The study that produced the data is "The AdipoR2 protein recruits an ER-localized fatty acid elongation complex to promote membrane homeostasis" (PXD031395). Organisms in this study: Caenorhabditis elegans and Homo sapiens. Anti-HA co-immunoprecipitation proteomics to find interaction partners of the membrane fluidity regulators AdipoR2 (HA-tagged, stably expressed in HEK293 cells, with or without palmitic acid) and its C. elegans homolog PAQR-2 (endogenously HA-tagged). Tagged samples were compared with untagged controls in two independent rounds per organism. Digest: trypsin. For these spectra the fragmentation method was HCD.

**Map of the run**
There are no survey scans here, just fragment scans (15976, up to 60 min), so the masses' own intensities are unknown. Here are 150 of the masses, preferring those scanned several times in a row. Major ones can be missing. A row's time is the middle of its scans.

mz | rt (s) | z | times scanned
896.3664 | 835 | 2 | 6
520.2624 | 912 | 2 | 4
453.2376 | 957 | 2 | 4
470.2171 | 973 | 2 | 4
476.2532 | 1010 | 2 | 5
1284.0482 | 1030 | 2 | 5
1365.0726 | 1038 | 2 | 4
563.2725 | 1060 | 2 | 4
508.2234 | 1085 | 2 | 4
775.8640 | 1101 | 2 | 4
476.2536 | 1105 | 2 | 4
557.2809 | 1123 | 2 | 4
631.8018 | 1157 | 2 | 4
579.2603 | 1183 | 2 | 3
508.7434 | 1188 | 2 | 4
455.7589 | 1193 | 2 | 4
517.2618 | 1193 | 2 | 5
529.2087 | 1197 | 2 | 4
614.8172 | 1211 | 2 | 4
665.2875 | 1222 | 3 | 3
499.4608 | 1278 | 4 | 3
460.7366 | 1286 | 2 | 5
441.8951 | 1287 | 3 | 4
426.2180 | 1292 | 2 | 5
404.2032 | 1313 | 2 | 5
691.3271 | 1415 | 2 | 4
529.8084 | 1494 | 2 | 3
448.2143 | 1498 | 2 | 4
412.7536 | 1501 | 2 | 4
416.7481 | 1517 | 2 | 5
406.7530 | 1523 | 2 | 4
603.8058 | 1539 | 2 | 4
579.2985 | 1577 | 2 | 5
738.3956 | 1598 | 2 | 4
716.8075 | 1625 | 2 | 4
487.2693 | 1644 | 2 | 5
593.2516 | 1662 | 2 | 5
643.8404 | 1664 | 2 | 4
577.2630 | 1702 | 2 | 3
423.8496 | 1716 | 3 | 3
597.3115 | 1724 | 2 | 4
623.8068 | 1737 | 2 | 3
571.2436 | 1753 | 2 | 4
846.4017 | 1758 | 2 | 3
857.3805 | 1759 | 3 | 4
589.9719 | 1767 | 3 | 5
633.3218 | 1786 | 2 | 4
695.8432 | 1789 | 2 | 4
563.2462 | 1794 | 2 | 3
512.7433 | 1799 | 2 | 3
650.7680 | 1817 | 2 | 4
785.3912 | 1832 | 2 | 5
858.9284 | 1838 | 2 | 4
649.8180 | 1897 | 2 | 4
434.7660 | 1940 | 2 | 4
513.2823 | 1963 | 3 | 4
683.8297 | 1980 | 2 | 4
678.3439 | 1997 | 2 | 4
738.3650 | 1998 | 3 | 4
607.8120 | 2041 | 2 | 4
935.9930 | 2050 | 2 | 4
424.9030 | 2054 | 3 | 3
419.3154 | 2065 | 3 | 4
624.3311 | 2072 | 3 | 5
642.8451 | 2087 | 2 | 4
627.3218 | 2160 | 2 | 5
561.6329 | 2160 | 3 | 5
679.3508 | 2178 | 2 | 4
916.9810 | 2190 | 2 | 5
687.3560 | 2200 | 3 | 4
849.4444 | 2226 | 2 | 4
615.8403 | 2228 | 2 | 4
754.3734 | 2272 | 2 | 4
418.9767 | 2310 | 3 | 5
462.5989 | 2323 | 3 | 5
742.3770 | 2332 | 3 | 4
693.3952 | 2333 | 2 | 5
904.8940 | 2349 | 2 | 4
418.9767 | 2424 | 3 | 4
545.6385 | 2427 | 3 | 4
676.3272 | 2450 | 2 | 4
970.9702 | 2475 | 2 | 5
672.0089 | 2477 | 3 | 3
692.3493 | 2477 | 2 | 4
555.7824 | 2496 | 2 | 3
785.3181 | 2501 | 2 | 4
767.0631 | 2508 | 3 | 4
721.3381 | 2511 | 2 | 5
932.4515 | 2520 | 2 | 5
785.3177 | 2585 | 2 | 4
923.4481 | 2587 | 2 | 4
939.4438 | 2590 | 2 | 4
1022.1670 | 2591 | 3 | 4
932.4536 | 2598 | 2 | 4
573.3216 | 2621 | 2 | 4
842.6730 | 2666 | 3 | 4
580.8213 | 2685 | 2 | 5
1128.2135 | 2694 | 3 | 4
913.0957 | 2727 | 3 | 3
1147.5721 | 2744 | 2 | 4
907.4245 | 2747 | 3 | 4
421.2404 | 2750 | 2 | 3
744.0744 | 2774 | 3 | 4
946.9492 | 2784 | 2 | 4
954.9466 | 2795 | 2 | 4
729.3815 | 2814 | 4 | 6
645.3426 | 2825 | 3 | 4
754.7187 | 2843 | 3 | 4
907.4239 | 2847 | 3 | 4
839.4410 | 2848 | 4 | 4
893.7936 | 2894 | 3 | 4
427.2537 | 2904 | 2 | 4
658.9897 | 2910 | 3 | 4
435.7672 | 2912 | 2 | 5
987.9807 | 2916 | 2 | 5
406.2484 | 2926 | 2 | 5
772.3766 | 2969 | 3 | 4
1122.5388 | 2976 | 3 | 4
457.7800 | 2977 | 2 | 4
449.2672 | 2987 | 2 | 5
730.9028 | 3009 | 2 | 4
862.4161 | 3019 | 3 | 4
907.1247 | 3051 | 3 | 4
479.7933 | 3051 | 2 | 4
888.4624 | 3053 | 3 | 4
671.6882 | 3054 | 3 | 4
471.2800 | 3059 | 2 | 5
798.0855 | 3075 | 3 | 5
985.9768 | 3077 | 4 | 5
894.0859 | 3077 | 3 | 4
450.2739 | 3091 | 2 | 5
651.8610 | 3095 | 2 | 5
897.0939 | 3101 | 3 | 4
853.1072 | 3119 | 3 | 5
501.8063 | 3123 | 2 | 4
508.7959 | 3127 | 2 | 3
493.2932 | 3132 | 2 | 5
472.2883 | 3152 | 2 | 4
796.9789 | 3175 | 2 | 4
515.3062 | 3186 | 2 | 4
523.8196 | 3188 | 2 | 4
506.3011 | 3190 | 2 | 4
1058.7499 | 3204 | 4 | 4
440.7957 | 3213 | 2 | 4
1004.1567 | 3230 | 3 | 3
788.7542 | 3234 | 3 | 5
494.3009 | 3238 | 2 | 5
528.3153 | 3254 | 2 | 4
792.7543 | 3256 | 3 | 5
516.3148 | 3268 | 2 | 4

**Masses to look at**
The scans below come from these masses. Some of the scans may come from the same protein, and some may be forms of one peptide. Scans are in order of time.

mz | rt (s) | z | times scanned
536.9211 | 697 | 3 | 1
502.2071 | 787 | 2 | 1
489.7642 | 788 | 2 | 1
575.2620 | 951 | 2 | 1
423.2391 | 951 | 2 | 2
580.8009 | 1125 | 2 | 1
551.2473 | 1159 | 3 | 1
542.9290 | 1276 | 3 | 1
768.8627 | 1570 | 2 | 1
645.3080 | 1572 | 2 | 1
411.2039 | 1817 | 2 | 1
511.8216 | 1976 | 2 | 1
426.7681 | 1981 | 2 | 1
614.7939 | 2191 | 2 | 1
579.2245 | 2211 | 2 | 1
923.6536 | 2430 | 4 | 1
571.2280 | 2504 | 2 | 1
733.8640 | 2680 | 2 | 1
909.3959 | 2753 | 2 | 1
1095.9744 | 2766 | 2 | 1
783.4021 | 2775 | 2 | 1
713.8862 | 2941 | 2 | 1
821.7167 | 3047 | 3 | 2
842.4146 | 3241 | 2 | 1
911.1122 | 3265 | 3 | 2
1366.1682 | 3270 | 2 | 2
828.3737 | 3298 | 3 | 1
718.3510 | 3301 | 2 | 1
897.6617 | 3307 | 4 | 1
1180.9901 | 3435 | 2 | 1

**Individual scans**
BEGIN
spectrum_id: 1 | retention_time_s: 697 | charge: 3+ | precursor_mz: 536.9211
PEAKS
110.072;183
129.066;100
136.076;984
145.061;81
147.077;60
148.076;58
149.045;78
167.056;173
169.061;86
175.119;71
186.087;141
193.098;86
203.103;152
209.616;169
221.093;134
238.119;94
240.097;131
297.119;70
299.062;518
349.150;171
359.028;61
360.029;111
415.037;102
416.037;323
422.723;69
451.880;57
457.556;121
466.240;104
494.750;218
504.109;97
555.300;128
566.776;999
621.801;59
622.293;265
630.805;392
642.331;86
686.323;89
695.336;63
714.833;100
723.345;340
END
Top candidate: YGQQGSGSGQSPSRGR - very high, 99%
Source protein: Hornerin (HRNR, Q86YZ3), a common contaminant
Interpreted peaks: 136.076 is imm(Y); 145.061 is GS internal; 175.119 is y1; 186.087 is GQ internal; 193.098 is a2; 221.093 is b2; 349.150 is b3; 422.723 is y8++; 466.240 is y9++; 494.750 is y10++; 555.300 is y5-NH3; 566.776 is y12++; 621.801 is y13-H2O++; 622.293 is y13-NH3++; 630.805 is y13++; 642.331 is y6-NH3; 686.323 is y14-NH3++; 714.833 is y15-NH3++; 723.345 is y15++

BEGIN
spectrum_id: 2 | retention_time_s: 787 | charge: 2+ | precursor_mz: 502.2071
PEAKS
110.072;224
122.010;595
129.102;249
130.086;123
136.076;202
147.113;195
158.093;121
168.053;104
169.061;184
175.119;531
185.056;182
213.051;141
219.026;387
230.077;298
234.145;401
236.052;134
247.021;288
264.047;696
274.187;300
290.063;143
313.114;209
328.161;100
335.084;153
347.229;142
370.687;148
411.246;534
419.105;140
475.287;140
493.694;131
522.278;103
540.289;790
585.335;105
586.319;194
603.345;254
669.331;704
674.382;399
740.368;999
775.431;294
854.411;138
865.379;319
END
Top candidate: C(mmts)NAEEHVR - very high, 99%
Source protein: Lysosome-associated membrane glycoprotein 1 (LAMP1, P11279)
Interpreted peaks: 110.072 is imm(H); 122.010 is a1; 158.093 is y1-NH3; 175.119 is y1; 236.052 is a2; 247.021 is b2-NH3; 264.047 is b2; 274.187 is y2; 335.084 is b3; 370.687 is y6++; 411.246 is y3; 493.694 is prec-NH3++; 522.278 is y4-H2O; 540.289 is y4; 669.331 is y5; 740.368 is y6; 854.411 is y7

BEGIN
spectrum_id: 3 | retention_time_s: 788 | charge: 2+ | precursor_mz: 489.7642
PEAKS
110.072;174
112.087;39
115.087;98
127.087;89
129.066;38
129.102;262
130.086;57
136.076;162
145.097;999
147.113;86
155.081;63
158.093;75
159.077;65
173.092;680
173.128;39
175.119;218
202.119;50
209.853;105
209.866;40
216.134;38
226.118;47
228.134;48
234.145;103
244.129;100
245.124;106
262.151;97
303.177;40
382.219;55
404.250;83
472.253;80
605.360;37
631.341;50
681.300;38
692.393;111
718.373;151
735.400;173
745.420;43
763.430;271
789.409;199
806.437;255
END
Top candidate: TAASR(cit)SGLSK - high, 90%
Source protein: Keratin, type II cytoskeletal 80 (KRT80, Q6KB66) (or a close relative), a common contaminant
Interpreted peaks: 129.102 is y1-H2O; 130.086 is y1-NH3; 145.097 is a2; 147.113 is y1; 155.081 is b2-H2O; 159.077 is AS internal; 173.092 is b2; 216.134 is a3; 226.118 is b3-H2O; 234.145 is y2; 244.129 is b3; 245.124 is SR(cit) internal; 404.250 is y4; 631.341 is y6-NH3; 718.373 is y7-NH3; 735.400 is y7; 789.409 is y8-NH3; 806.437 is y8

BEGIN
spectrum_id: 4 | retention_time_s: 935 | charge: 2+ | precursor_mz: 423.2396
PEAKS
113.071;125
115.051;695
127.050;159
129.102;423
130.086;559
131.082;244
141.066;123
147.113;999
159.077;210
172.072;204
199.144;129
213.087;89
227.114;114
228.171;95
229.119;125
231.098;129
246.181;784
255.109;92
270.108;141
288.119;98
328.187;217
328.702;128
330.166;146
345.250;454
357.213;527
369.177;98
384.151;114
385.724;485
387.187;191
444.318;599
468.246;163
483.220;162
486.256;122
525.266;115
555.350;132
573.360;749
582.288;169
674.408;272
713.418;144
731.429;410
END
Top candidate: GGGTEVVVK - very high, 99%
Interpreted peaks: 115.051 is b2; 129.102 is y1-H2O; 130.086 is y1-NH3; 131.082 is GT-CO internal; 141.066 is GT-H2O internal; 147.113 is y1; 159.077 is GT internal; 172.072 is b3; 199.144 is VV internal; 213.087 is TE-H2O internal; 228.171 is y2-H2O; 229.119 is EV internal; 231.098 is TE internal; 246.181 is y2; 255.109 is b4-H2O; 270.108 is GTE-H2O internal; 288.119 is GTE internal; 328.187 is EVV internal; 328.702 is y6-H2O++; 330.166 is TEV internal; 345.250 is y3; 357.213 is y7-H2O++; 384.151 is b5-H2O; 385.724 is y8-H2O++; 387.187 is GTEV internal; 444.318 is y4; 483.220 is b6-H2O; 555.350 is y5-H2O; 573.360 is y5; 582.288 is b7-H2O; 674.408 is y6; 713.418 is y7-H2O; 731.429 is y7

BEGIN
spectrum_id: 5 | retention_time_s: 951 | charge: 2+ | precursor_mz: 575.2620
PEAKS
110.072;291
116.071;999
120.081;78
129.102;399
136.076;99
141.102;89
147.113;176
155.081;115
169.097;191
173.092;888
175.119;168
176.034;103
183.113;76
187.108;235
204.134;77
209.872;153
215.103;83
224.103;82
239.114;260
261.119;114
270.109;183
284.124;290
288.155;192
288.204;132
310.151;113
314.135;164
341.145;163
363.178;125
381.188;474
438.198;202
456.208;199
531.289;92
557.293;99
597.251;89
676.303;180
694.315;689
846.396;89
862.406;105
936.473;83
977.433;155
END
Top candidate: HTAAPTDPADGP - very high, 99%
Source protein: Proteolipid protein 2 (PLP2, Q04941)
Interpreted peaks: 110.072 is imm(H); 116.071 is y1; 141.102 is AP-CO internal; 155.081 is y2-H2O; 169.097 is AP internal; 173.092 is y2; 239.114 is b2; 270.109 is y3-H2O; 284.124 is DPA internal; 310.151 is b3; 314.135 is PTD internal; 341.145 is y4-H2O; 363.178 is b4-H2O; 381.188 is b4; 438.198 is y5-H2O; 456.208 is y5; 597.251 is PTDPAD internal; 676.303 is b7-H2O; 694.315 is b7; 862.406 is b9; 977.433 is b10

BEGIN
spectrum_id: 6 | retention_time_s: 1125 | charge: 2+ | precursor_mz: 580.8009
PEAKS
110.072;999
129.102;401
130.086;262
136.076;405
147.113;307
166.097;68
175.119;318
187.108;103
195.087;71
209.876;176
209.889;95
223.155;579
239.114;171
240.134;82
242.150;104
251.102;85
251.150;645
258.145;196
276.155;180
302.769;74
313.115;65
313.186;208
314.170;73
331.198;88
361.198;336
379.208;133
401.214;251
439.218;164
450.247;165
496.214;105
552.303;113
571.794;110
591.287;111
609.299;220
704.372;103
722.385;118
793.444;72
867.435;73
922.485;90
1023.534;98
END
Top candidate: HTEGAILYEK - very high, 99%
Source protein: SH2 domain-containing protein 3C (SH2D3C, Q8N5H7)
Interpreted peaks: 110.072 is imm(H); 129.102 is y1-H2O; 130.086 is y1-NH3; 136.076 is imm(Y); 147.113 is y1; 239.114 is b2; 242.150 is GAI internal; 258.145 is y2-H2O; 276.155 is y2; 439.218 is y3; 496.214 is b5; 552.303 is y4; 571.794 is prec-H2O++; 591.287 is b6-H2O; 609.299 is b6; 704.372 is b7-H2O; 722.385 is b7; 793.444 is y7; 867.435 is b8-H2O; 922.485 is y8; 1023.534 is y9

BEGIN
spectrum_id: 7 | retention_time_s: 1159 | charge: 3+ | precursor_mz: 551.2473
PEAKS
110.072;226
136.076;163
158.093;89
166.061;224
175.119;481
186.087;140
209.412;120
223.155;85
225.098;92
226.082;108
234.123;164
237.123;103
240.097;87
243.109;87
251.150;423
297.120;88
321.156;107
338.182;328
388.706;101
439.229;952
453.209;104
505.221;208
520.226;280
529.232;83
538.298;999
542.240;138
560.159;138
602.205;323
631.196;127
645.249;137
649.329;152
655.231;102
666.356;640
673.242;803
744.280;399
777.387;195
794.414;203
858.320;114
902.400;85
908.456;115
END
Top candidate: IHSDC(mmts)AANQQVTYR - very high, 99%
Source protein: Desmoglein-1 (DSG1, Q02413), a common contaminant
Interpreted peaks: 110.072 is imm(H); 136.076 is imm(Y); 158.093 is y1-NH3; 175.119 is y1; 186.087 is AN internal; 223.155 is a2; 225.098 is HS internal; 243.109 is NQ internal; 251.150 is b2; 321.156 is y2-NH3; 338.182 is b3; 388.706 is y6-H2O++; 439.229 is y3; 453.209 is b4; 538.298 is y4; 602.205 is b5; 645.249 is a6; 649.329 is y5-NH3; 655.231 is b6-H2O; 666.356 is y5; 673.242 is b6; 744.280 is b7; 777.387 is y6-NH3; 794.414 is y6; 858.320 is b8; 908.456 is y7

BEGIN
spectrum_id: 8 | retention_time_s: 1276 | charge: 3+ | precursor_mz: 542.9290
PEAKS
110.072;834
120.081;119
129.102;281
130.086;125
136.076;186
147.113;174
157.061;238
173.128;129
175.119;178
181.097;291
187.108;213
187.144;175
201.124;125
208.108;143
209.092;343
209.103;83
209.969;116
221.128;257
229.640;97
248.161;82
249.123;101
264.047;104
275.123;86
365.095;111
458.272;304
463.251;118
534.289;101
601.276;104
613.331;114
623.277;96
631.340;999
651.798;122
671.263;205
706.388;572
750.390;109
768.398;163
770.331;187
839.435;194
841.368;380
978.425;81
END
Top candidate: QPVTC(mmts)NVAHPATNTK - very high, 99%
Interpreted peaks: 110.072 is imm(H); 129.102 is y1-H2O; 130.086 is y1-NH3; 147.113 is y1; 173.128 is VT-CO internal; 201.124 is VT internal; 208.108 is b2-H2O; 209.092 is b2-NH3; 209.103 is AH internal; 248.161 is y2; 264.047 is C(mmts)N internal; 365.095 is TC(mmts)N internal; 463.251 is y4; 534.289 is y5; 601.276 is y11++; 613.331 is y6-H2O; 631.340 is y6; 651.798 is y12++; 671.263 is b6-H2O; 750.390 is y7-H2O; 768.398 is y7; 770.331 is b7-H2O; 839.435 is y8; 841.368 is b8-H2O; 978.425 is b9-H2O

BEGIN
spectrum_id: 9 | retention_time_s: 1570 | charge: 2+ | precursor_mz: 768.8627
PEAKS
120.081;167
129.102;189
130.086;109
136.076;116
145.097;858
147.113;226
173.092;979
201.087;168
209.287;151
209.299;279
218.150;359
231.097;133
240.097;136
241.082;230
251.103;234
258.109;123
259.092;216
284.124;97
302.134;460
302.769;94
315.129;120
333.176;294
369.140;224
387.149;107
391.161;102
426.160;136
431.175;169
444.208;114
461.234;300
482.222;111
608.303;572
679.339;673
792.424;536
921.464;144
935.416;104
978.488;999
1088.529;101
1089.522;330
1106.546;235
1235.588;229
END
Top candidate: TAEEQGELAFQDAK - very high, 99%
Source protein: Keratin, type II cytoskeletal 80 (KRT80, Q6KB66) (or a close relative), a common contaminant
Interpreted peaks: 120.081 is imm(F); 129.102 is y1-H2O; 130.086 is y1-NH3; 145.097 is a2; 147.113 is y1; 173.092 is b2; 201.087 is AE internal; 218.150 is y2; 231.097 is EE-CO internal; 240.097 is EQ-H2O internal; 241.082 is EE-H2O internal; 258.109 is EQ internal; 259.092 is EE internal; 284.124 is b3-H2O; 302.134 is b3; 315.129 is EQG internal; 333.176 is y3; 369.140 is EEQ-H2O internal; 387.149 is EEQ internal; 391.161 is FQD internal; 431.175 is b4; 444.208 is y4-NH3; 461.234 is y4; 608.303 is y5; 679.339 is y6; 792.424 is y7; 921.464 is y8; 978.488 is y9; 1088.529 is y10-H2O; 1089.522 is y10-NH3; 1106.546 is y10; 1235.588 is y11

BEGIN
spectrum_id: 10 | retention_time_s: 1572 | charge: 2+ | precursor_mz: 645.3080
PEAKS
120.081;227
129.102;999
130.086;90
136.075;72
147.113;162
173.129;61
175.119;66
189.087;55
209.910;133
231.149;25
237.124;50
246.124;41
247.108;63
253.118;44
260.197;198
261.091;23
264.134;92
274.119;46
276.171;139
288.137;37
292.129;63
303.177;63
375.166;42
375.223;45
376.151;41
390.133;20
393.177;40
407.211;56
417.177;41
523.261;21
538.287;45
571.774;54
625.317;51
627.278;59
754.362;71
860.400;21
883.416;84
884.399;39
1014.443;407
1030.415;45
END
Top candidate: FKMEESYDLK - very high, 99%
Source protein: Serpin B4 (SERPINB4, P48594)
Interpreted peaks: 120.081 is imm(F); 129.102 is y1-H2O; 130.086 is y1-NH3; 136.075 is imm(Y); 147.113 is y1; 260.197 is y2; 261.091 is ME internal; 276.171 is b2; 375.223 is y3; 390.133 is MEE internal; 407.211 is b3; 538.287 is y4; 571.774 is y9++; 625.317 is y5; 754.362 is y6; 1014.443 is y8; 1030.415 is b8

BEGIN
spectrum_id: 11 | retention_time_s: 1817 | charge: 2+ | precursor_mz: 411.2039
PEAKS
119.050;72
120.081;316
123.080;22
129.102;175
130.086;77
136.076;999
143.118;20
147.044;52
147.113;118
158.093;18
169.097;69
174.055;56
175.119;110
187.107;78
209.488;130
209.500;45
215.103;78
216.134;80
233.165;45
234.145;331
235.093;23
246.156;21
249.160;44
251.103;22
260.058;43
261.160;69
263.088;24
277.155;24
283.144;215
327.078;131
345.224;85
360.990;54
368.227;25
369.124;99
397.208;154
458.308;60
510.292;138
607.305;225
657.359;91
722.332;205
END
Top candidate: VDC(mmts)LVAR - very high, 99%
Source protein: SH2 domain-containing protein 3C (SH2D3C, Q8N5H7)
Interpreted peaks: 158.093 is y1-NH3; 175.119 is y1; 187.107 is a2; 215.103 is b2; 246.156 is y2; 345.224 is y3; 458.308 is y4; 607.305 is y5; 722.332 is y6

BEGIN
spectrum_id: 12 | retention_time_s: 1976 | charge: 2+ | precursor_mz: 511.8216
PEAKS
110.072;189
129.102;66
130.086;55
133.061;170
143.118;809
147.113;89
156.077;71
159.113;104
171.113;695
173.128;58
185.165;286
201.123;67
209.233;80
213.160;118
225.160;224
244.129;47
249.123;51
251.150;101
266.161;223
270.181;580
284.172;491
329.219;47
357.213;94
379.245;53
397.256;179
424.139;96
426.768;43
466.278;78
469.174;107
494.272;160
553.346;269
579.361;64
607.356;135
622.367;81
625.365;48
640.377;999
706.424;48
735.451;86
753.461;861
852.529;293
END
Top candidate: GLVLSGVLHK - very high, 99%
Source protein: Serpin B3 (SERPINB3, P29508)
Interpreted peaks: 110.072 is imm(H); 129.102 is y1-H2O; 130.086 is y1-NH3; 143.118 is a2; 147.113 is y1; 171.113 is b2; 173.128 is LS-CO internal; 185.165 is LV-CO internal; 201.123 is LS internal; 213.160 is LV internal; 244.129 is SGV internal; 251.150 is LH internal; 266.161 is y2-H2O; 270.181 is b3; 284.172 is y2; 357.213 is VLSG internal; 379.245 is y3-H2O; 397.256 is y3; 426.768 is y8++; 553.346 is y5; 622.367 is y6-H2O; 640.377 is y6; 735.451 is y7-H2O; 753.461 is y7; 852.529 is y8

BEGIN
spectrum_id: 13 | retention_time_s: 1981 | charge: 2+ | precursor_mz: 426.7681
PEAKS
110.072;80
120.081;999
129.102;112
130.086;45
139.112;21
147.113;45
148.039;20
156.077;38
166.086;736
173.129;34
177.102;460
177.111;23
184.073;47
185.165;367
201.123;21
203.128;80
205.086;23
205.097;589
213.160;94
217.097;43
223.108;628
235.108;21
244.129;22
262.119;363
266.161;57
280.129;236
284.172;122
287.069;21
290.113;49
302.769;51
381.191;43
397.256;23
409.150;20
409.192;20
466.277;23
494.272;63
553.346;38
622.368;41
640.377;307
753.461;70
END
Relative to scan 12, the neutral mass is about 170.11 Da lighter. The peaks in common include that scan's y1, y2, y3, y5, y6 and y7.
Top candidate: VLSGVLHK - very high, 99%
Source protein: Serpin B3 (SERPINB3, P29508)
Interpreted peaks: 110.072 is imm(H); 129.102 is y1-H2O; 130.086 is y1-NH3; 147.113 is y1; 185.165 is a2; 213.160 is b2; 244.129 is SGV internal; 266.161 is y2-H2O; 284.172 is y2; 397.256 is y3; 553.346 is y5; 622.368 is y6-H2O; 640.377 is y6; 753.461 is y7

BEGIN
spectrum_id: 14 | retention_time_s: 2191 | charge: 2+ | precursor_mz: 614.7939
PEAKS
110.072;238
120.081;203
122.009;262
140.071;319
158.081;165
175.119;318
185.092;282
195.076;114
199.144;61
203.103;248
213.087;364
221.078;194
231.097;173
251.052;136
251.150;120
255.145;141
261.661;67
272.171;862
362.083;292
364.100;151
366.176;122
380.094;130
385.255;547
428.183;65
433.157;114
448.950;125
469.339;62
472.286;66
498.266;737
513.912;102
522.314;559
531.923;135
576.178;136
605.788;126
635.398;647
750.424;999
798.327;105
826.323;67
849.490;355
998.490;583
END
Top candidate: ETC(mmts)VDLHLPR - very high, 99%
Source protein: Serpin B4 (SERPINB4, P48594)
Interpreted peaks: 110.072 is imm(H); 175.119 is y1; 203.103 is a2; 213.087 is b2-H2O; 231.097 is b2; 251.052 is TC(mmts) internal; 251.150 is LH internal; 255.145 is y2-NH3; 272.171 is y2; 362.083 is b3-H2O; 364.100 is C(mmts)VD internal; 366.176 is DLH internal; 380.094 is b3; 385.255 is y3; 522.314 is y4; 576.178 is b5-H2O; 605.788 is prec-H2O++; 635.398 is y5; 750.424 is y6; 826.323 is b7-H2O; 849.490 is y7; 998.490 is y8

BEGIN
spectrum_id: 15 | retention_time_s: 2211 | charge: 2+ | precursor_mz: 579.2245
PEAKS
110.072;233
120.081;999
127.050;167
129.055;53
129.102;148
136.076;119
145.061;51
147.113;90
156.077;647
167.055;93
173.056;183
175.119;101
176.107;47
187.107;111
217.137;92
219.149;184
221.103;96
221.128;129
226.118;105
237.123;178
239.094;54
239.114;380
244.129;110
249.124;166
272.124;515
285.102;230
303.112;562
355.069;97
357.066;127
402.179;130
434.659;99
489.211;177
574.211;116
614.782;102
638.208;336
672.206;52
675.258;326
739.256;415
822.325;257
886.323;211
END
Top candidate: GDVFTC(mmts)SVM(ox)H - very high, 99%
Interpreted peaks: 110.072 is imm(H); 120.081 is imm(F); 145.061 is a2; 156.077 is y1; 173.056 is b2; 187.107 is SV internal; 221.128 is FT-CO internal; 239.114 is y2-CH4SO; 244.129 is a3; 249.124 is FT internal; 272.124 is b3; 285.102 is y2-H2O; 303.112 is y2; 402.179 is y3; 434.659 is y7-H2O++; 489.211 is y4; 574.211 is y5-CH4SO; 638.208 is y5; 675.258 is y6-CH4SO; 739.256 is y6; 822.325 is y7-CH4SO; 886.323 is y7

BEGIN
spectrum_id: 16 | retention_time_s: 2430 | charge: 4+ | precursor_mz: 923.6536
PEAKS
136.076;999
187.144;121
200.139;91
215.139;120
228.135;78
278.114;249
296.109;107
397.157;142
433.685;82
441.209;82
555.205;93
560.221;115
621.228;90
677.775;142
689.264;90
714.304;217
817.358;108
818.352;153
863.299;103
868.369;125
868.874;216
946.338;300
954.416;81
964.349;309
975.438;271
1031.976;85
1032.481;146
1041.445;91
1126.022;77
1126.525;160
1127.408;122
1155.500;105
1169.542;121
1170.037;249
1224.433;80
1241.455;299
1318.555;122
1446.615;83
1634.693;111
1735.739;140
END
Top candidate: TPQNSADC(mmts)TYNLSSTLTLTSTQYNSHKEYTC(mmts)K - very high, 98%
Interpreted peaks: 136.076 is imm(Y); 187.144 is TL-CO internal; 200.139 is NL-CO internal; 215.139 is TL internal; 228.135 is NL internal; 278.114 is YN internal; 296.109 is y2; 397.157 is y3; 441.209 is b4; 560.221 is y4; 689.264 is y5; 714.304 is b7; 817.358 is y6; 863.299 is b8; 868.369 is y14++; 868.874 is y14++ iso1; 946.338 is b9-H2O; 954.416 is y7; 964.349 is b9; 975.438 is y16++; 1031.976 is y17++; 1032.481 is y17++ iso1; 1041.445 is y8; 1126.022 is y19++; 1126.525 is y19++ iso1; 1127.408 is b10; 1155.500 is y9; 1169.542 is y20++; 1170.037 is y20++ iso1; 1224.433 is b11-NH3; 1241.455 is b11; 1318.555 is y10; 1446.615 is y11; 1634.693 is y13; 1735.739 is y14

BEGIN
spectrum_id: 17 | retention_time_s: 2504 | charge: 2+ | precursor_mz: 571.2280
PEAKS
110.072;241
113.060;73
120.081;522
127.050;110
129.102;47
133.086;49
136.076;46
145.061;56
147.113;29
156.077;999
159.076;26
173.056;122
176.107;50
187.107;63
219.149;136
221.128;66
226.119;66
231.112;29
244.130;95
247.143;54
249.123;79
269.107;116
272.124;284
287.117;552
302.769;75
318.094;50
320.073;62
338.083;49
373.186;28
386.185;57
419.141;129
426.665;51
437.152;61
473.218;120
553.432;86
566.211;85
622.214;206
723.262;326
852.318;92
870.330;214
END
Against scan 15, this peptide measures about 15.99 Da lighter. The peaks in common include that scan's b2, b3 and y1. Shifted by that mass: scan 15's y2 to 287.117, y3 to 386.185, y4 to 473.218, y5 to 622.214, y6 to 723.262.
Top candidate: GDVFTC(mmts)SVMH - very high, 99%
Interpreted peaks: 110.072 is imm(H); 120.081 is imm(F); 145.061 is a2; 156.077 is y1; 173.056 is b2; 187.107 is SV internal; 219.149 is VF-CO internal; 221.128 is FT-CO internal; 231.112 is FT-H2O internal; 244.130 is a3; 247.143 is VF internal; 249.123 is FT internal; 269.107 is y2-H2O; 272.124 is b3; 287.117 is y2; 320.073 is TC(mmts)S-H2O internal; 338.083 is TC(mmts)S internal; 386.185 is y3; 426.665 is y7-H2O++; 437.152 is TC(mmts)SV internal; 473.218 is y4; 622.214 is y5; 723.262 is y6; 852.318 is y7-H2O; 870.330 is y7

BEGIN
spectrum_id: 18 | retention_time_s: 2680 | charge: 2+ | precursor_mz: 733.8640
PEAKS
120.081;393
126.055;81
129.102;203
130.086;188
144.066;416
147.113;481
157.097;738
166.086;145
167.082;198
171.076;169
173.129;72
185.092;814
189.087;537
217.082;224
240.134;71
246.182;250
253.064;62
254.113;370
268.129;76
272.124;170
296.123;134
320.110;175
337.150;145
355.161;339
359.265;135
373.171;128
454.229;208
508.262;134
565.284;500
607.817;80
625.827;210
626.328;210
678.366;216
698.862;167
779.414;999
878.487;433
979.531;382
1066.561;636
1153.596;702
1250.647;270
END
Top candidate: DTPSSTVTLGC(mmts)LVK - very high, 99%
Interpreted peaks: 129.102 is y1-H2O; 130.086 is y1-NH3; 147.113 is y1; 157.097 is PS-CO internal; 167.082 is PS-H2O internal; 185.092 is PS internal; 189.087 is a2; 217.082 is b2; 246.182 is y2; 254.113 is PSS-H2O internal; 272.124 is PSS internal; 296.123 is b3-H2O; 320.110 is LGC(mmts) internal; 359.265 is y3; 373.171 is TPSS internal; 508.262 is y4; 565.284 is y5; 625.827 is y12++; 626.328 is y12++ iso1; 678.366 is y6; 779.414 is y7; 878.487 is y8; 979.531 is y9; 1066.561 is y10; 1153.596 is y11; 1250.647 is y12

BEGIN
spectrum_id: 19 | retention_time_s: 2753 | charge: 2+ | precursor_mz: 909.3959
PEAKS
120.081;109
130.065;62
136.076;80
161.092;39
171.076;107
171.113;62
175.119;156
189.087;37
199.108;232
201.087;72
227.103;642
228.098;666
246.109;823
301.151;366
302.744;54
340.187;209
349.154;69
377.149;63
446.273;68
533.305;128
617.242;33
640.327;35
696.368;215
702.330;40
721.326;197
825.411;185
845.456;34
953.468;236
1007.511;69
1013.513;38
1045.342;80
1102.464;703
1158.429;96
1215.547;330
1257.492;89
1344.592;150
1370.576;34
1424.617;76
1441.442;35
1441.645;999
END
Top candidate: TSGMPEIC(mmts)QEYSGTLR - very high, 99%
Source protein: Desmoglein-1 (DSG1, Q02413), a common contaminant
Interpreted peaks: 136.076 is imm(Y); 161.092 is a2; 171.076 is b2-H2O; 175.119 is y1; 189.087 is b2; 199.108 is PE-CO internal; 227.103 is PE internal; 228.098 is b3-H2O; 246.109 is b3; 340.187 is PEI internal; 349.154 is a4; 377.149 is b4; 446.273 is y4; 533.305 is y5; 617.242 is PEIC(mmts)Q internal; 696.368 is y6; 721.326 is y12++; 825.411 is y7; 953.468 is y8; 1102.464 is y9; 1215.547 is y10; 1344.592 is y11; 1424.617 is y12-NH3; 1441.645 is y12

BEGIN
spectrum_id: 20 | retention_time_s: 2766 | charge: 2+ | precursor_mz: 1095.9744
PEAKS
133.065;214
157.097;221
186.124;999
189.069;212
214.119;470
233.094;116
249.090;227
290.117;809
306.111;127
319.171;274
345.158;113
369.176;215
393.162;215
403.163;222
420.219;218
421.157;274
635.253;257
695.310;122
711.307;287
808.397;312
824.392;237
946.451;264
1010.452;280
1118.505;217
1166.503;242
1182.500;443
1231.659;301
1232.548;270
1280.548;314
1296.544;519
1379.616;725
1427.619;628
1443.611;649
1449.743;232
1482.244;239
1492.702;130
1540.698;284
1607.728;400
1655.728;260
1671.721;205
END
Top candidate: TMGMVDIFNGDADLSGM(ox)TGSR - very high, 99%
Source protein: Serpin B3 (SERPINB3, P29508)
Interpreted peaks: 233.094 is b2; 290.117 is b3; 306.111 is GM(ox)T internal; 319.171 is y3; 393.162 is a4; 403.163 is GMVD internal; 420.219 is y4; 421.157 is b4; 635.253 is b6; 711.307 is y7; 824.392 is y8; 946.451 is y10-CH4SO; 1010.452 is y10; 1118.505 is y12-CH4SO; 1182.500 is y12; 1232.548 is y13-CH4SO; 1296.544 is y13; 1379.616 is y14-CH4SO; 1443.611 is y14; 1492.702 is y15-CH4SO; 1607.728 is y16-CH4SO; 1671.721 is y16

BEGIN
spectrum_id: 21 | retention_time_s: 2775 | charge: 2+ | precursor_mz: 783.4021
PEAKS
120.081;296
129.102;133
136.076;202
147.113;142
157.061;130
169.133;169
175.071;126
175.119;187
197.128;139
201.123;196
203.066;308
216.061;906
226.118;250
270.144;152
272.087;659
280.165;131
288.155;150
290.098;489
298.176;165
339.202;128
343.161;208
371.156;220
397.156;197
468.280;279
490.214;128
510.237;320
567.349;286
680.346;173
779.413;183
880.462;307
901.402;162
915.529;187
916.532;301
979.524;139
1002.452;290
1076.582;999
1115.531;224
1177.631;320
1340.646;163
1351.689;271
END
Top candidate: SDSVTPVTVAVITC(mmts)K - very high, 99%
Source protein: Interleukin-36 gamma (IL36G, Q9NZH8)
Interpreted peaks: 129.102 is y1-H2O; 147.113 is y1; 169.133 is PV-CO internal; 175.071 is a2; 197.128 is PV internal; 201.123 is VT internal; 203.066 is b2; 270.144 is SVT-H2O internal; 272.087 is b3-H2O; 280.165 is VTP-H2O internal; 288.155 is SVT internal; 290.098 is b3; 298.176 is VTP internal; 371.156 is b4-H2O; 397.156 is y3; 468.280 is PVTVA internal; 490.214 is b5; 510.237 is y4; 567.349 is PVTVAV internal; 680.346 is y6; 779.413 is y7; 880.462 is y8; 979.524 is y9; 1076.582 is y10; 1177.631 is y11

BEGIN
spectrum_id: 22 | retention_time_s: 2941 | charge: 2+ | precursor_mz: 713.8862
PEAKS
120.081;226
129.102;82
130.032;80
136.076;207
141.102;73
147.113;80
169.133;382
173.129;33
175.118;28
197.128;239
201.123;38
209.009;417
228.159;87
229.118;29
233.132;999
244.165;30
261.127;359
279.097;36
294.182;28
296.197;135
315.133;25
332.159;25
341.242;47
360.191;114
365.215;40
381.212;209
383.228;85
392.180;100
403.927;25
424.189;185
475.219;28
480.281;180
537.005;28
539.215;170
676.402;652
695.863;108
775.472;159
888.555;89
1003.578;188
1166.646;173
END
Top candidate: M(ox)LYDIVPVVSFK - very high, 99%
Source protein: Nucleotidyltransferase MB21D2 (MB21D2, Q8IYB1)
Interpreted peaks: 120.081 is imm(F); 129.102 is y1-H2O; 136.076 is imm(Y); 147.113 is y1; 197.128 is b2-CH4SO; 201.123 is DI-CO internal; 229.118 is DI internal; 233.132 is a2; 261.127 is b2; 279.097 is YD internal; 294.182 is y2; 296.197 is VPV internal; 360.191 is b3-CH4SO; 381.212 is y3; 383.228 is PVVS internal; 392.180 is LYD internal; 424.189 is b3; 475.219 is b4-CH4SO; 480.281 is y4; 539.215 is b4; 676.402 is y6; 775.472 is y7; 888.555 is y8; 1003.578 is y9; 1166.646 is y10

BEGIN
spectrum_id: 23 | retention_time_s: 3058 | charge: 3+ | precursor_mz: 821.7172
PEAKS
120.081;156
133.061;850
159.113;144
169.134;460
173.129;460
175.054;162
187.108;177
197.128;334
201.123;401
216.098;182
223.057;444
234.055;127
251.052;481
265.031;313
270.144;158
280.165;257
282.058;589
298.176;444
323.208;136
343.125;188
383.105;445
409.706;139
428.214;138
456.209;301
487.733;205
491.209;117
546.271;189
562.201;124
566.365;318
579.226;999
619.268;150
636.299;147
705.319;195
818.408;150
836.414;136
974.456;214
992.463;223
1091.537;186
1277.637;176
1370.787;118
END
Top candidate: QSSGLYSLSSVVSVTSSSQPVTC(mmts)N - high, 90%
Interpreted peaks: 133.061 is y1; 159.113 is SV-CO internal; 169.134 is PV-CO internal; 173.129 is SL-CO internal; 187.108 is SV internal; 197.128 is PV internal; 201.123 is SL internal; 216.098 is b2; 223.057 is TC(mmts)-CO internal; 251.052 is TC(mmts) internal; 265.031 is y2-NH3; 280.165 is PVT-H2O internal; 282.058 is y2; 298.176 is PVT internal; 343.125 is b4-NH3; 383.105 is y3; 456.209 is b5-NH3; 562.201 is y5-NH3; 579.226 is y5; 619.268 is b6-NH3; 636.299 is b6; 705.319 is b7-H2O; 818.408 is b8-H2O; 836.414 is b8; 992.463 is b10-H2O; 1091.537 is b11-H2O; 1277.637 is b13-H2O

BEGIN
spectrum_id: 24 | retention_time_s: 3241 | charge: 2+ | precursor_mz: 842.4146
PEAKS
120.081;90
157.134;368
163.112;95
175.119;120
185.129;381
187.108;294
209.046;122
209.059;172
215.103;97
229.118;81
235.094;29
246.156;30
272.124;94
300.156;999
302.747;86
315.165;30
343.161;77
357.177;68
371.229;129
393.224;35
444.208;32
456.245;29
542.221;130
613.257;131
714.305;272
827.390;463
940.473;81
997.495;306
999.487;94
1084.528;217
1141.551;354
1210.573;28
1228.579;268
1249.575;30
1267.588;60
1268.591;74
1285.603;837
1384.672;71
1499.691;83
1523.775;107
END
Top candidate: ALDVGSGSGILTAC(mmts)FAR - very high, 99%
Source protein: Protein-L-isoaspartate(D-aspartate) O-methyltransferase (PCMT1, P22061)
Interpreted peaks: 120.081 is imm(F); 157.134 is a2; 175.119 is y1; 185.129 is b2; 187.108 is DV-CO internal; 215.103 is DV internal; 229.118 is LD internal; 246.156 is y2; 272.124 is DVG internal; 300.156 is b3; 315.165 is GSGI internal; 371.229 is SGIL internal; 393.224 is y3; 456.245 is b5; 542.221 is y4; 613.257 is y5; 714.305 is y6; 827.390 is y7; 940.473 is y8; 997.495 is y9; 1084.528 is y10; 1141.551 is y11; 1210.573 is y12-H2O; 1228.579 is y12; 1267.588 is y13-H2O; 1268.591 is y13-H2O iso1; 1285.603 is y13; 1384.672 is y14; 1499.691 is y15

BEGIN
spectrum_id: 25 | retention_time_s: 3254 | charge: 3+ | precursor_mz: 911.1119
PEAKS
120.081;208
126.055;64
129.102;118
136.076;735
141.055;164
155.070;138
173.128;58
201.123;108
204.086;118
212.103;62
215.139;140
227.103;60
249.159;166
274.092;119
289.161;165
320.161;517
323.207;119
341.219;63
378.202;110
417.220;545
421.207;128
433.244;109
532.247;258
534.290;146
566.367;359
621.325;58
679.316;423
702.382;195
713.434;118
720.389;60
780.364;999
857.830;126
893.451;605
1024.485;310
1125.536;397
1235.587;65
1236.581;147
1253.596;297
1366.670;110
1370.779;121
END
Top candidate: GVYITSVLSEDNSIQTMITFDQGGR - very high, 99%
Source protein: Sortilin (SORT1, Q99523)
Interpreted peaks: 120.081 is imm(F); 129.102 is a2; 136.076 is imm(Y); 173.128 is LS-CO internal; 201.123 is LS internal; 215.139 is IT internal; 289.161 is y3; 320.161 is b3; 378.202 is YIT internal; 417.220 is y4; 433.244 is b4; 532.247 is y5; 534.290 is b5; 621.325 is b6; 679.316 is y6; 702.382 is b7-H2O; 720.389 is b7; 780.364 is y7; 893.451 is y8; 1024.485 is y9; 1125.536 is y10; 1235.587 is y11-H2O; 1253.596 is y11; 1366.670 is y12

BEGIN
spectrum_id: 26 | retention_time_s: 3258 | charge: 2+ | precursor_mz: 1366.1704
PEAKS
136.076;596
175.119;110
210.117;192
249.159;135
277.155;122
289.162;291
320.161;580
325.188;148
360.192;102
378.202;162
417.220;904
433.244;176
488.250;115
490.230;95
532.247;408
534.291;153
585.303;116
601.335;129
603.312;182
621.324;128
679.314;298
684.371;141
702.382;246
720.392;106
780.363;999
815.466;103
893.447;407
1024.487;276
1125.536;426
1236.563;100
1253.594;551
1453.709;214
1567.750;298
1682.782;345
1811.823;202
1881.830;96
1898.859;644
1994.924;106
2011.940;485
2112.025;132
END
Same neutral mass as scan 25, in a different charge state and at about the same time. Shared peaks include that scan's y4, y5, y6, y7, y8, y9, y10 and y11.
Top candidate: GVYITSVLSEDNSIQTMITFDQGGR - very high, 99%
Source protein: Sortilin (SORT1, Q99523)
Interpreted peaks: 136.076 is imm(Y); 175.119 is y1; 249.159 is YI-CO internal; 277.155 is YI internal; 289.162 is y3; 320.161 is b3; 360.192 is YIT-H2O internal; 378.202 is YIT internal; 417.220 is y4; 433.244 is b4; 532.247 is y5; 534.291 is b5; 603.312 is b6-H2O; 621.324 is b6; 679.314 is y6; 702.382 is b7-H2O; 720.392 is b7; 780.363 is y7; 815.466 is b8-H2O; 893.447 is y8; 1024.487 is y9; 1125.536 is y10; 1236.563 is y11-NH3; 1253.594 is y11; 1453.709 is y13; 1567.750 is y14; 1682.782 is y15; 1811.823 is y16; 1881.830 is y17-NH3; 1898.859 is y17; 1994.924 is y18-NH3; 2011.940 is y18

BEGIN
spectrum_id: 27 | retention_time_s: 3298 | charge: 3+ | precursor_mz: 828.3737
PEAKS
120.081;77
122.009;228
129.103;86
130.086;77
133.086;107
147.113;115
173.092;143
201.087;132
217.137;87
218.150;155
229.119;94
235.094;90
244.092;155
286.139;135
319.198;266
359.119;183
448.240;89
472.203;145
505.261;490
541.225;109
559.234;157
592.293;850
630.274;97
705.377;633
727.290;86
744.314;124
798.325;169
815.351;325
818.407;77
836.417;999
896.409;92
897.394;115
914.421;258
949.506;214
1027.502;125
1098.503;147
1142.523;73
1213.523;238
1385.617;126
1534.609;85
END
Top candidate: AEGSDVANAVLDGADC(mmts)IMLSGETAK - very high, 99%
Source protein: Pyruvate kinase PKM (PKM, P14618)
Interpreted peaks: 129.103 is y1-H2O; 130.086 is y1-NH3; 147.113 is y1; 173.092 is a2; 201.087 is b2; 218.150 is y2; 229.119 is LD internal; 244.092 is DGA internal; 286.139 is DVA internal; 319.198 is y3; 359.119 is DGAD internal; 448.240 is y4; 505.261 is y5; 541.225 is b6-H2O; 559.234 is b6; 592.293 is y6; 630.274 is b7; 705.377 is y7; 727.290 is b8-NH3; 744.314 is b8; 798.325 is b9-NH3; 815.351 is b9; 818.407 is y8-H2O; 836.417 is y8; 896.409 is b10-H2O; 897.394 is b10-NH3; 914.421 is b10; 949.506 is y9; 1027.502 is b11; 1098.503 is y10; 1142.523 is b12; 1213.523 is y11; 1385.617 is b15; 1534.609 is b16

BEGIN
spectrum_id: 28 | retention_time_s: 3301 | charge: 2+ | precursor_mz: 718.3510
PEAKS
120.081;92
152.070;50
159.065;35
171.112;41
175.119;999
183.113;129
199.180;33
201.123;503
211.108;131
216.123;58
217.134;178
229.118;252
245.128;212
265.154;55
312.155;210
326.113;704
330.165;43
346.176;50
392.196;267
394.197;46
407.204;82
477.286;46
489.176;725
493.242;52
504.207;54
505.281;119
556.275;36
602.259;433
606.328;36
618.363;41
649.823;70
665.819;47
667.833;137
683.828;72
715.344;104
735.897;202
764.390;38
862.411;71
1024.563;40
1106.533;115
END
Top candidate: EVTPFFIIYC(triox)R - high, 90%
Source protein: Desmoglein-1 (DSG1, Q02413), a common contaminant
Interpreted peaks: 120.081 is imm(F); 175.119 is y1; 201.123 is a2; 211.108 is b2-H2O; 217.134 is PF-CO internal; 229.118 is b2; 245.128 is PF internal; 312.155 is b3-H2O; 326.113 is y2; 330.165 is b3; 346.176 is TPF internal; 392.196 is PFF internal; 489.176 is y3; 493.242 is TPFF internal; 505.281 is PFFI internal; 556.275 is b5-H2O; 602.259 is y4; 618.363 is PFFII internal; 715.344 is y5; 862.411 is y6; 1106.533 is y8

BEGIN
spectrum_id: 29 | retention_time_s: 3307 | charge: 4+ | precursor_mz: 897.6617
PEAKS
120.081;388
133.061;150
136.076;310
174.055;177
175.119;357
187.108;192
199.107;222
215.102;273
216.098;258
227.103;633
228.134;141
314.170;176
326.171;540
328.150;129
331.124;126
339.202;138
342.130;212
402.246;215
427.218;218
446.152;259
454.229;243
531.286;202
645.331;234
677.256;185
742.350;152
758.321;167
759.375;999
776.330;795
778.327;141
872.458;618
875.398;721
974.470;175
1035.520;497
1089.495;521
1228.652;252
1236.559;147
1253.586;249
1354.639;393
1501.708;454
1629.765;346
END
Top candidate: TPEVTC(mmts)VVVDVSQDDPEVQFTW(diox)YINNEQVR - high, 90%
Interpreted peaks: 120.081 is imm(F); 136.076 is imm(Y); 175.119 is y1; 187.108 is VS internal; 199.107 is b2; 215.102 is VD internal; 216.098 is SQ internal; 227.103 is PE internal; 228.134 is VQ internal; 314.170 is VVD internal; 326.171 is PEV internal; 328.150 is b3; 331.124 is SQD internal; 342.130 is DPE internal; 402.246 is y3; 427.218 is b4; 446.152 is SQDD internal; 454.229 is PEVQ internal; 531.286 is y4; 645.331 is y5; 677.256 is b6; 742.350 is y6-NH3; 758.321 is b7-H2O; 759.375 is y6; 776.330 is b7; 872.458 is y7; 875.398 is b8; 974.470 is b9; 1035.520 is y8; 1089.495 is b10; 1236.559 is y9-NH3; 1253.586 is y9; 1354.639 is y10; 1501.708 is y11; 1629.765 is y12

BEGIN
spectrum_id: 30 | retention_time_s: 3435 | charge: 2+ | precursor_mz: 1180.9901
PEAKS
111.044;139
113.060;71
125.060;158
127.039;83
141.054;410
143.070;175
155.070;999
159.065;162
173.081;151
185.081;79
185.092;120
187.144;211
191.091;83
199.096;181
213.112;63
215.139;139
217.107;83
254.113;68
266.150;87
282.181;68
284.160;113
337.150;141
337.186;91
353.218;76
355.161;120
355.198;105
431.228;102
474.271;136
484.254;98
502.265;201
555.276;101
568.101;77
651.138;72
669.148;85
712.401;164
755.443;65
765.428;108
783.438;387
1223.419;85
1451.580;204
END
Top candidate: APSVFPLAPC(mmts)C(mmts)GDTPSSTVTLGC(mmts) - low, 60%
Interpreted peaks: 266.150 is PSV-H2O internal; 282.181 is PLA internal; 284.160 is PSV internal; 337.186 is b4-H2O; 355.198 is b4; 431.228 is PSVF internal; 474.271 is a5; 484.254 is b5-H2O; 502.265 is b5; 568.101 is PC(mmts)C(mmts)GD internal; 669.148 is PC(mmts)C(mmts)GDT internal; 712.401 is b7; 755.443 is a8; 765.428 is b8-H2O; 783.438 is b8; 1451.580 is b14

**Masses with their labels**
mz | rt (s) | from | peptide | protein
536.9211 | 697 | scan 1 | YGQQGSGSGQSPSRGR | HRNR, a contaminant
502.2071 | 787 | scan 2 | C(mmts)NAEEHVR | LAMP1
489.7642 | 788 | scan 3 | TAASR(cit)SGLSK | KRT80 (or a close relative), a contaminant
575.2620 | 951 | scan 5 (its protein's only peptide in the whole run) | HTAAPTDPADGP | PLP2 (rests on one peptide)
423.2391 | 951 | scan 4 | GGGTEVVVK | -
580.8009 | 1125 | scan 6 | HTEGAILYEK | SH2D3C
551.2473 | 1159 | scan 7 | IHSDC(mmts)AANQQVTYR | DSG1, a contaminant
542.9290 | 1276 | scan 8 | QPVTC(mmts)NVAHPATNTK | -
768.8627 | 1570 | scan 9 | TAEEQGELAFQDAK | KRT80 (or a close relative), a contaminant
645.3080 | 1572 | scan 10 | FKMEESYDLK | SERPINB4
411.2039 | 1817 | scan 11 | VDC(mmts)LVAR | SH2D3C
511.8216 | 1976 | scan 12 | GLVLSGVLHK | SERPINB3
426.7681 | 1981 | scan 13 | VLSGVLHK | SERPINB3
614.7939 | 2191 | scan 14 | ETC(mmts)VDLHLPR | SERPINB4
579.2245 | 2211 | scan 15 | GDVFTC(mmts)SVM(ox)H | -
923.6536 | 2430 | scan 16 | TPQNSADC(mmts)TYNLSSTLTLTSTQYNSHKEYTC(mmts)K | -
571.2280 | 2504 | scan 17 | GDVFTC(mmts)SVMH | -
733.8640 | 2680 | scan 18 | DTPSSTVTLGC(mmts)LVK | -
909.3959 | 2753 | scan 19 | TSGMPEIC(mmts)QEYSGTLR | DSG1, a contaminant
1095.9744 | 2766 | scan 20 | TMGMVDIFNGDADLSGM(ox)TGSR | SERPINB3
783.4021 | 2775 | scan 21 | SDSVTPVTVAVITC(mmts)K | IL36G
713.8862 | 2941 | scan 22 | M(ox)LYDIVPVVSFK | MB21D2
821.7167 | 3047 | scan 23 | QSSGLYSLSSVVSVTSSSQPVTC(mmts)N | -
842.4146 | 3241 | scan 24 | ALDVGSGSGILTAC(mmts)FAR | PCMT1
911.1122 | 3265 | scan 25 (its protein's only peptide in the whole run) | GVYITSVLSEDNSIQTMITFDQGGR | SORT1 (rests on one peptide)
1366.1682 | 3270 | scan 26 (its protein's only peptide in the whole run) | GVYITSVLSEDNSIQTMITFDQGGR | SORT1 (rests on one peptide)
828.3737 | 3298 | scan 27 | AEGSDVANAVLDGADC(mmts)IMLSGETAK | PKM
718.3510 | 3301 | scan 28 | EVTPFFIIYC(triox)R | DSG1, a contaminant
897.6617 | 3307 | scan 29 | TPEVTC(mmts)VVVDVSQDDPEVQFTW(diox)YINNEQVR | -
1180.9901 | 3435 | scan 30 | APSVFPLAPC(mmts)C(mmts)GDTPSSTVTLGC(mmts) (uncertain) | -

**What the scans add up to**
- Scans 3 and 9: 2 peptides of Keratin, type II cytoskeletal 80 (KRT80, Q6KB66), a common contaminant. These scans cover residues 329-342 and 411-420 of its 452 residues.
- Scans 6 and 11: 2 peptides of SH2 domain-containing protein 3C (SH2D3C, Q8N5H7). These scans cover residues 597-603 and 711-720 of its 860 residues.
- Scans 7, 19 and 28: 3 peptides of Desmoglein-1 (DSG1, Q02413), a common contaminant. These scans cover residues 73-86, 118-128 and 662-677 of its 1049 residues.
- Scans 10 and 14: 2 peptides of Serpin B4 (SERPINB4, P48594). These scans cover residues 277-296 of its 390 residues.
- Scans 12, 13 and 20: 3 peptides of Serpin B3 (SERPINB3, P29508). These scans cover residues 301-331 of its 390 residues.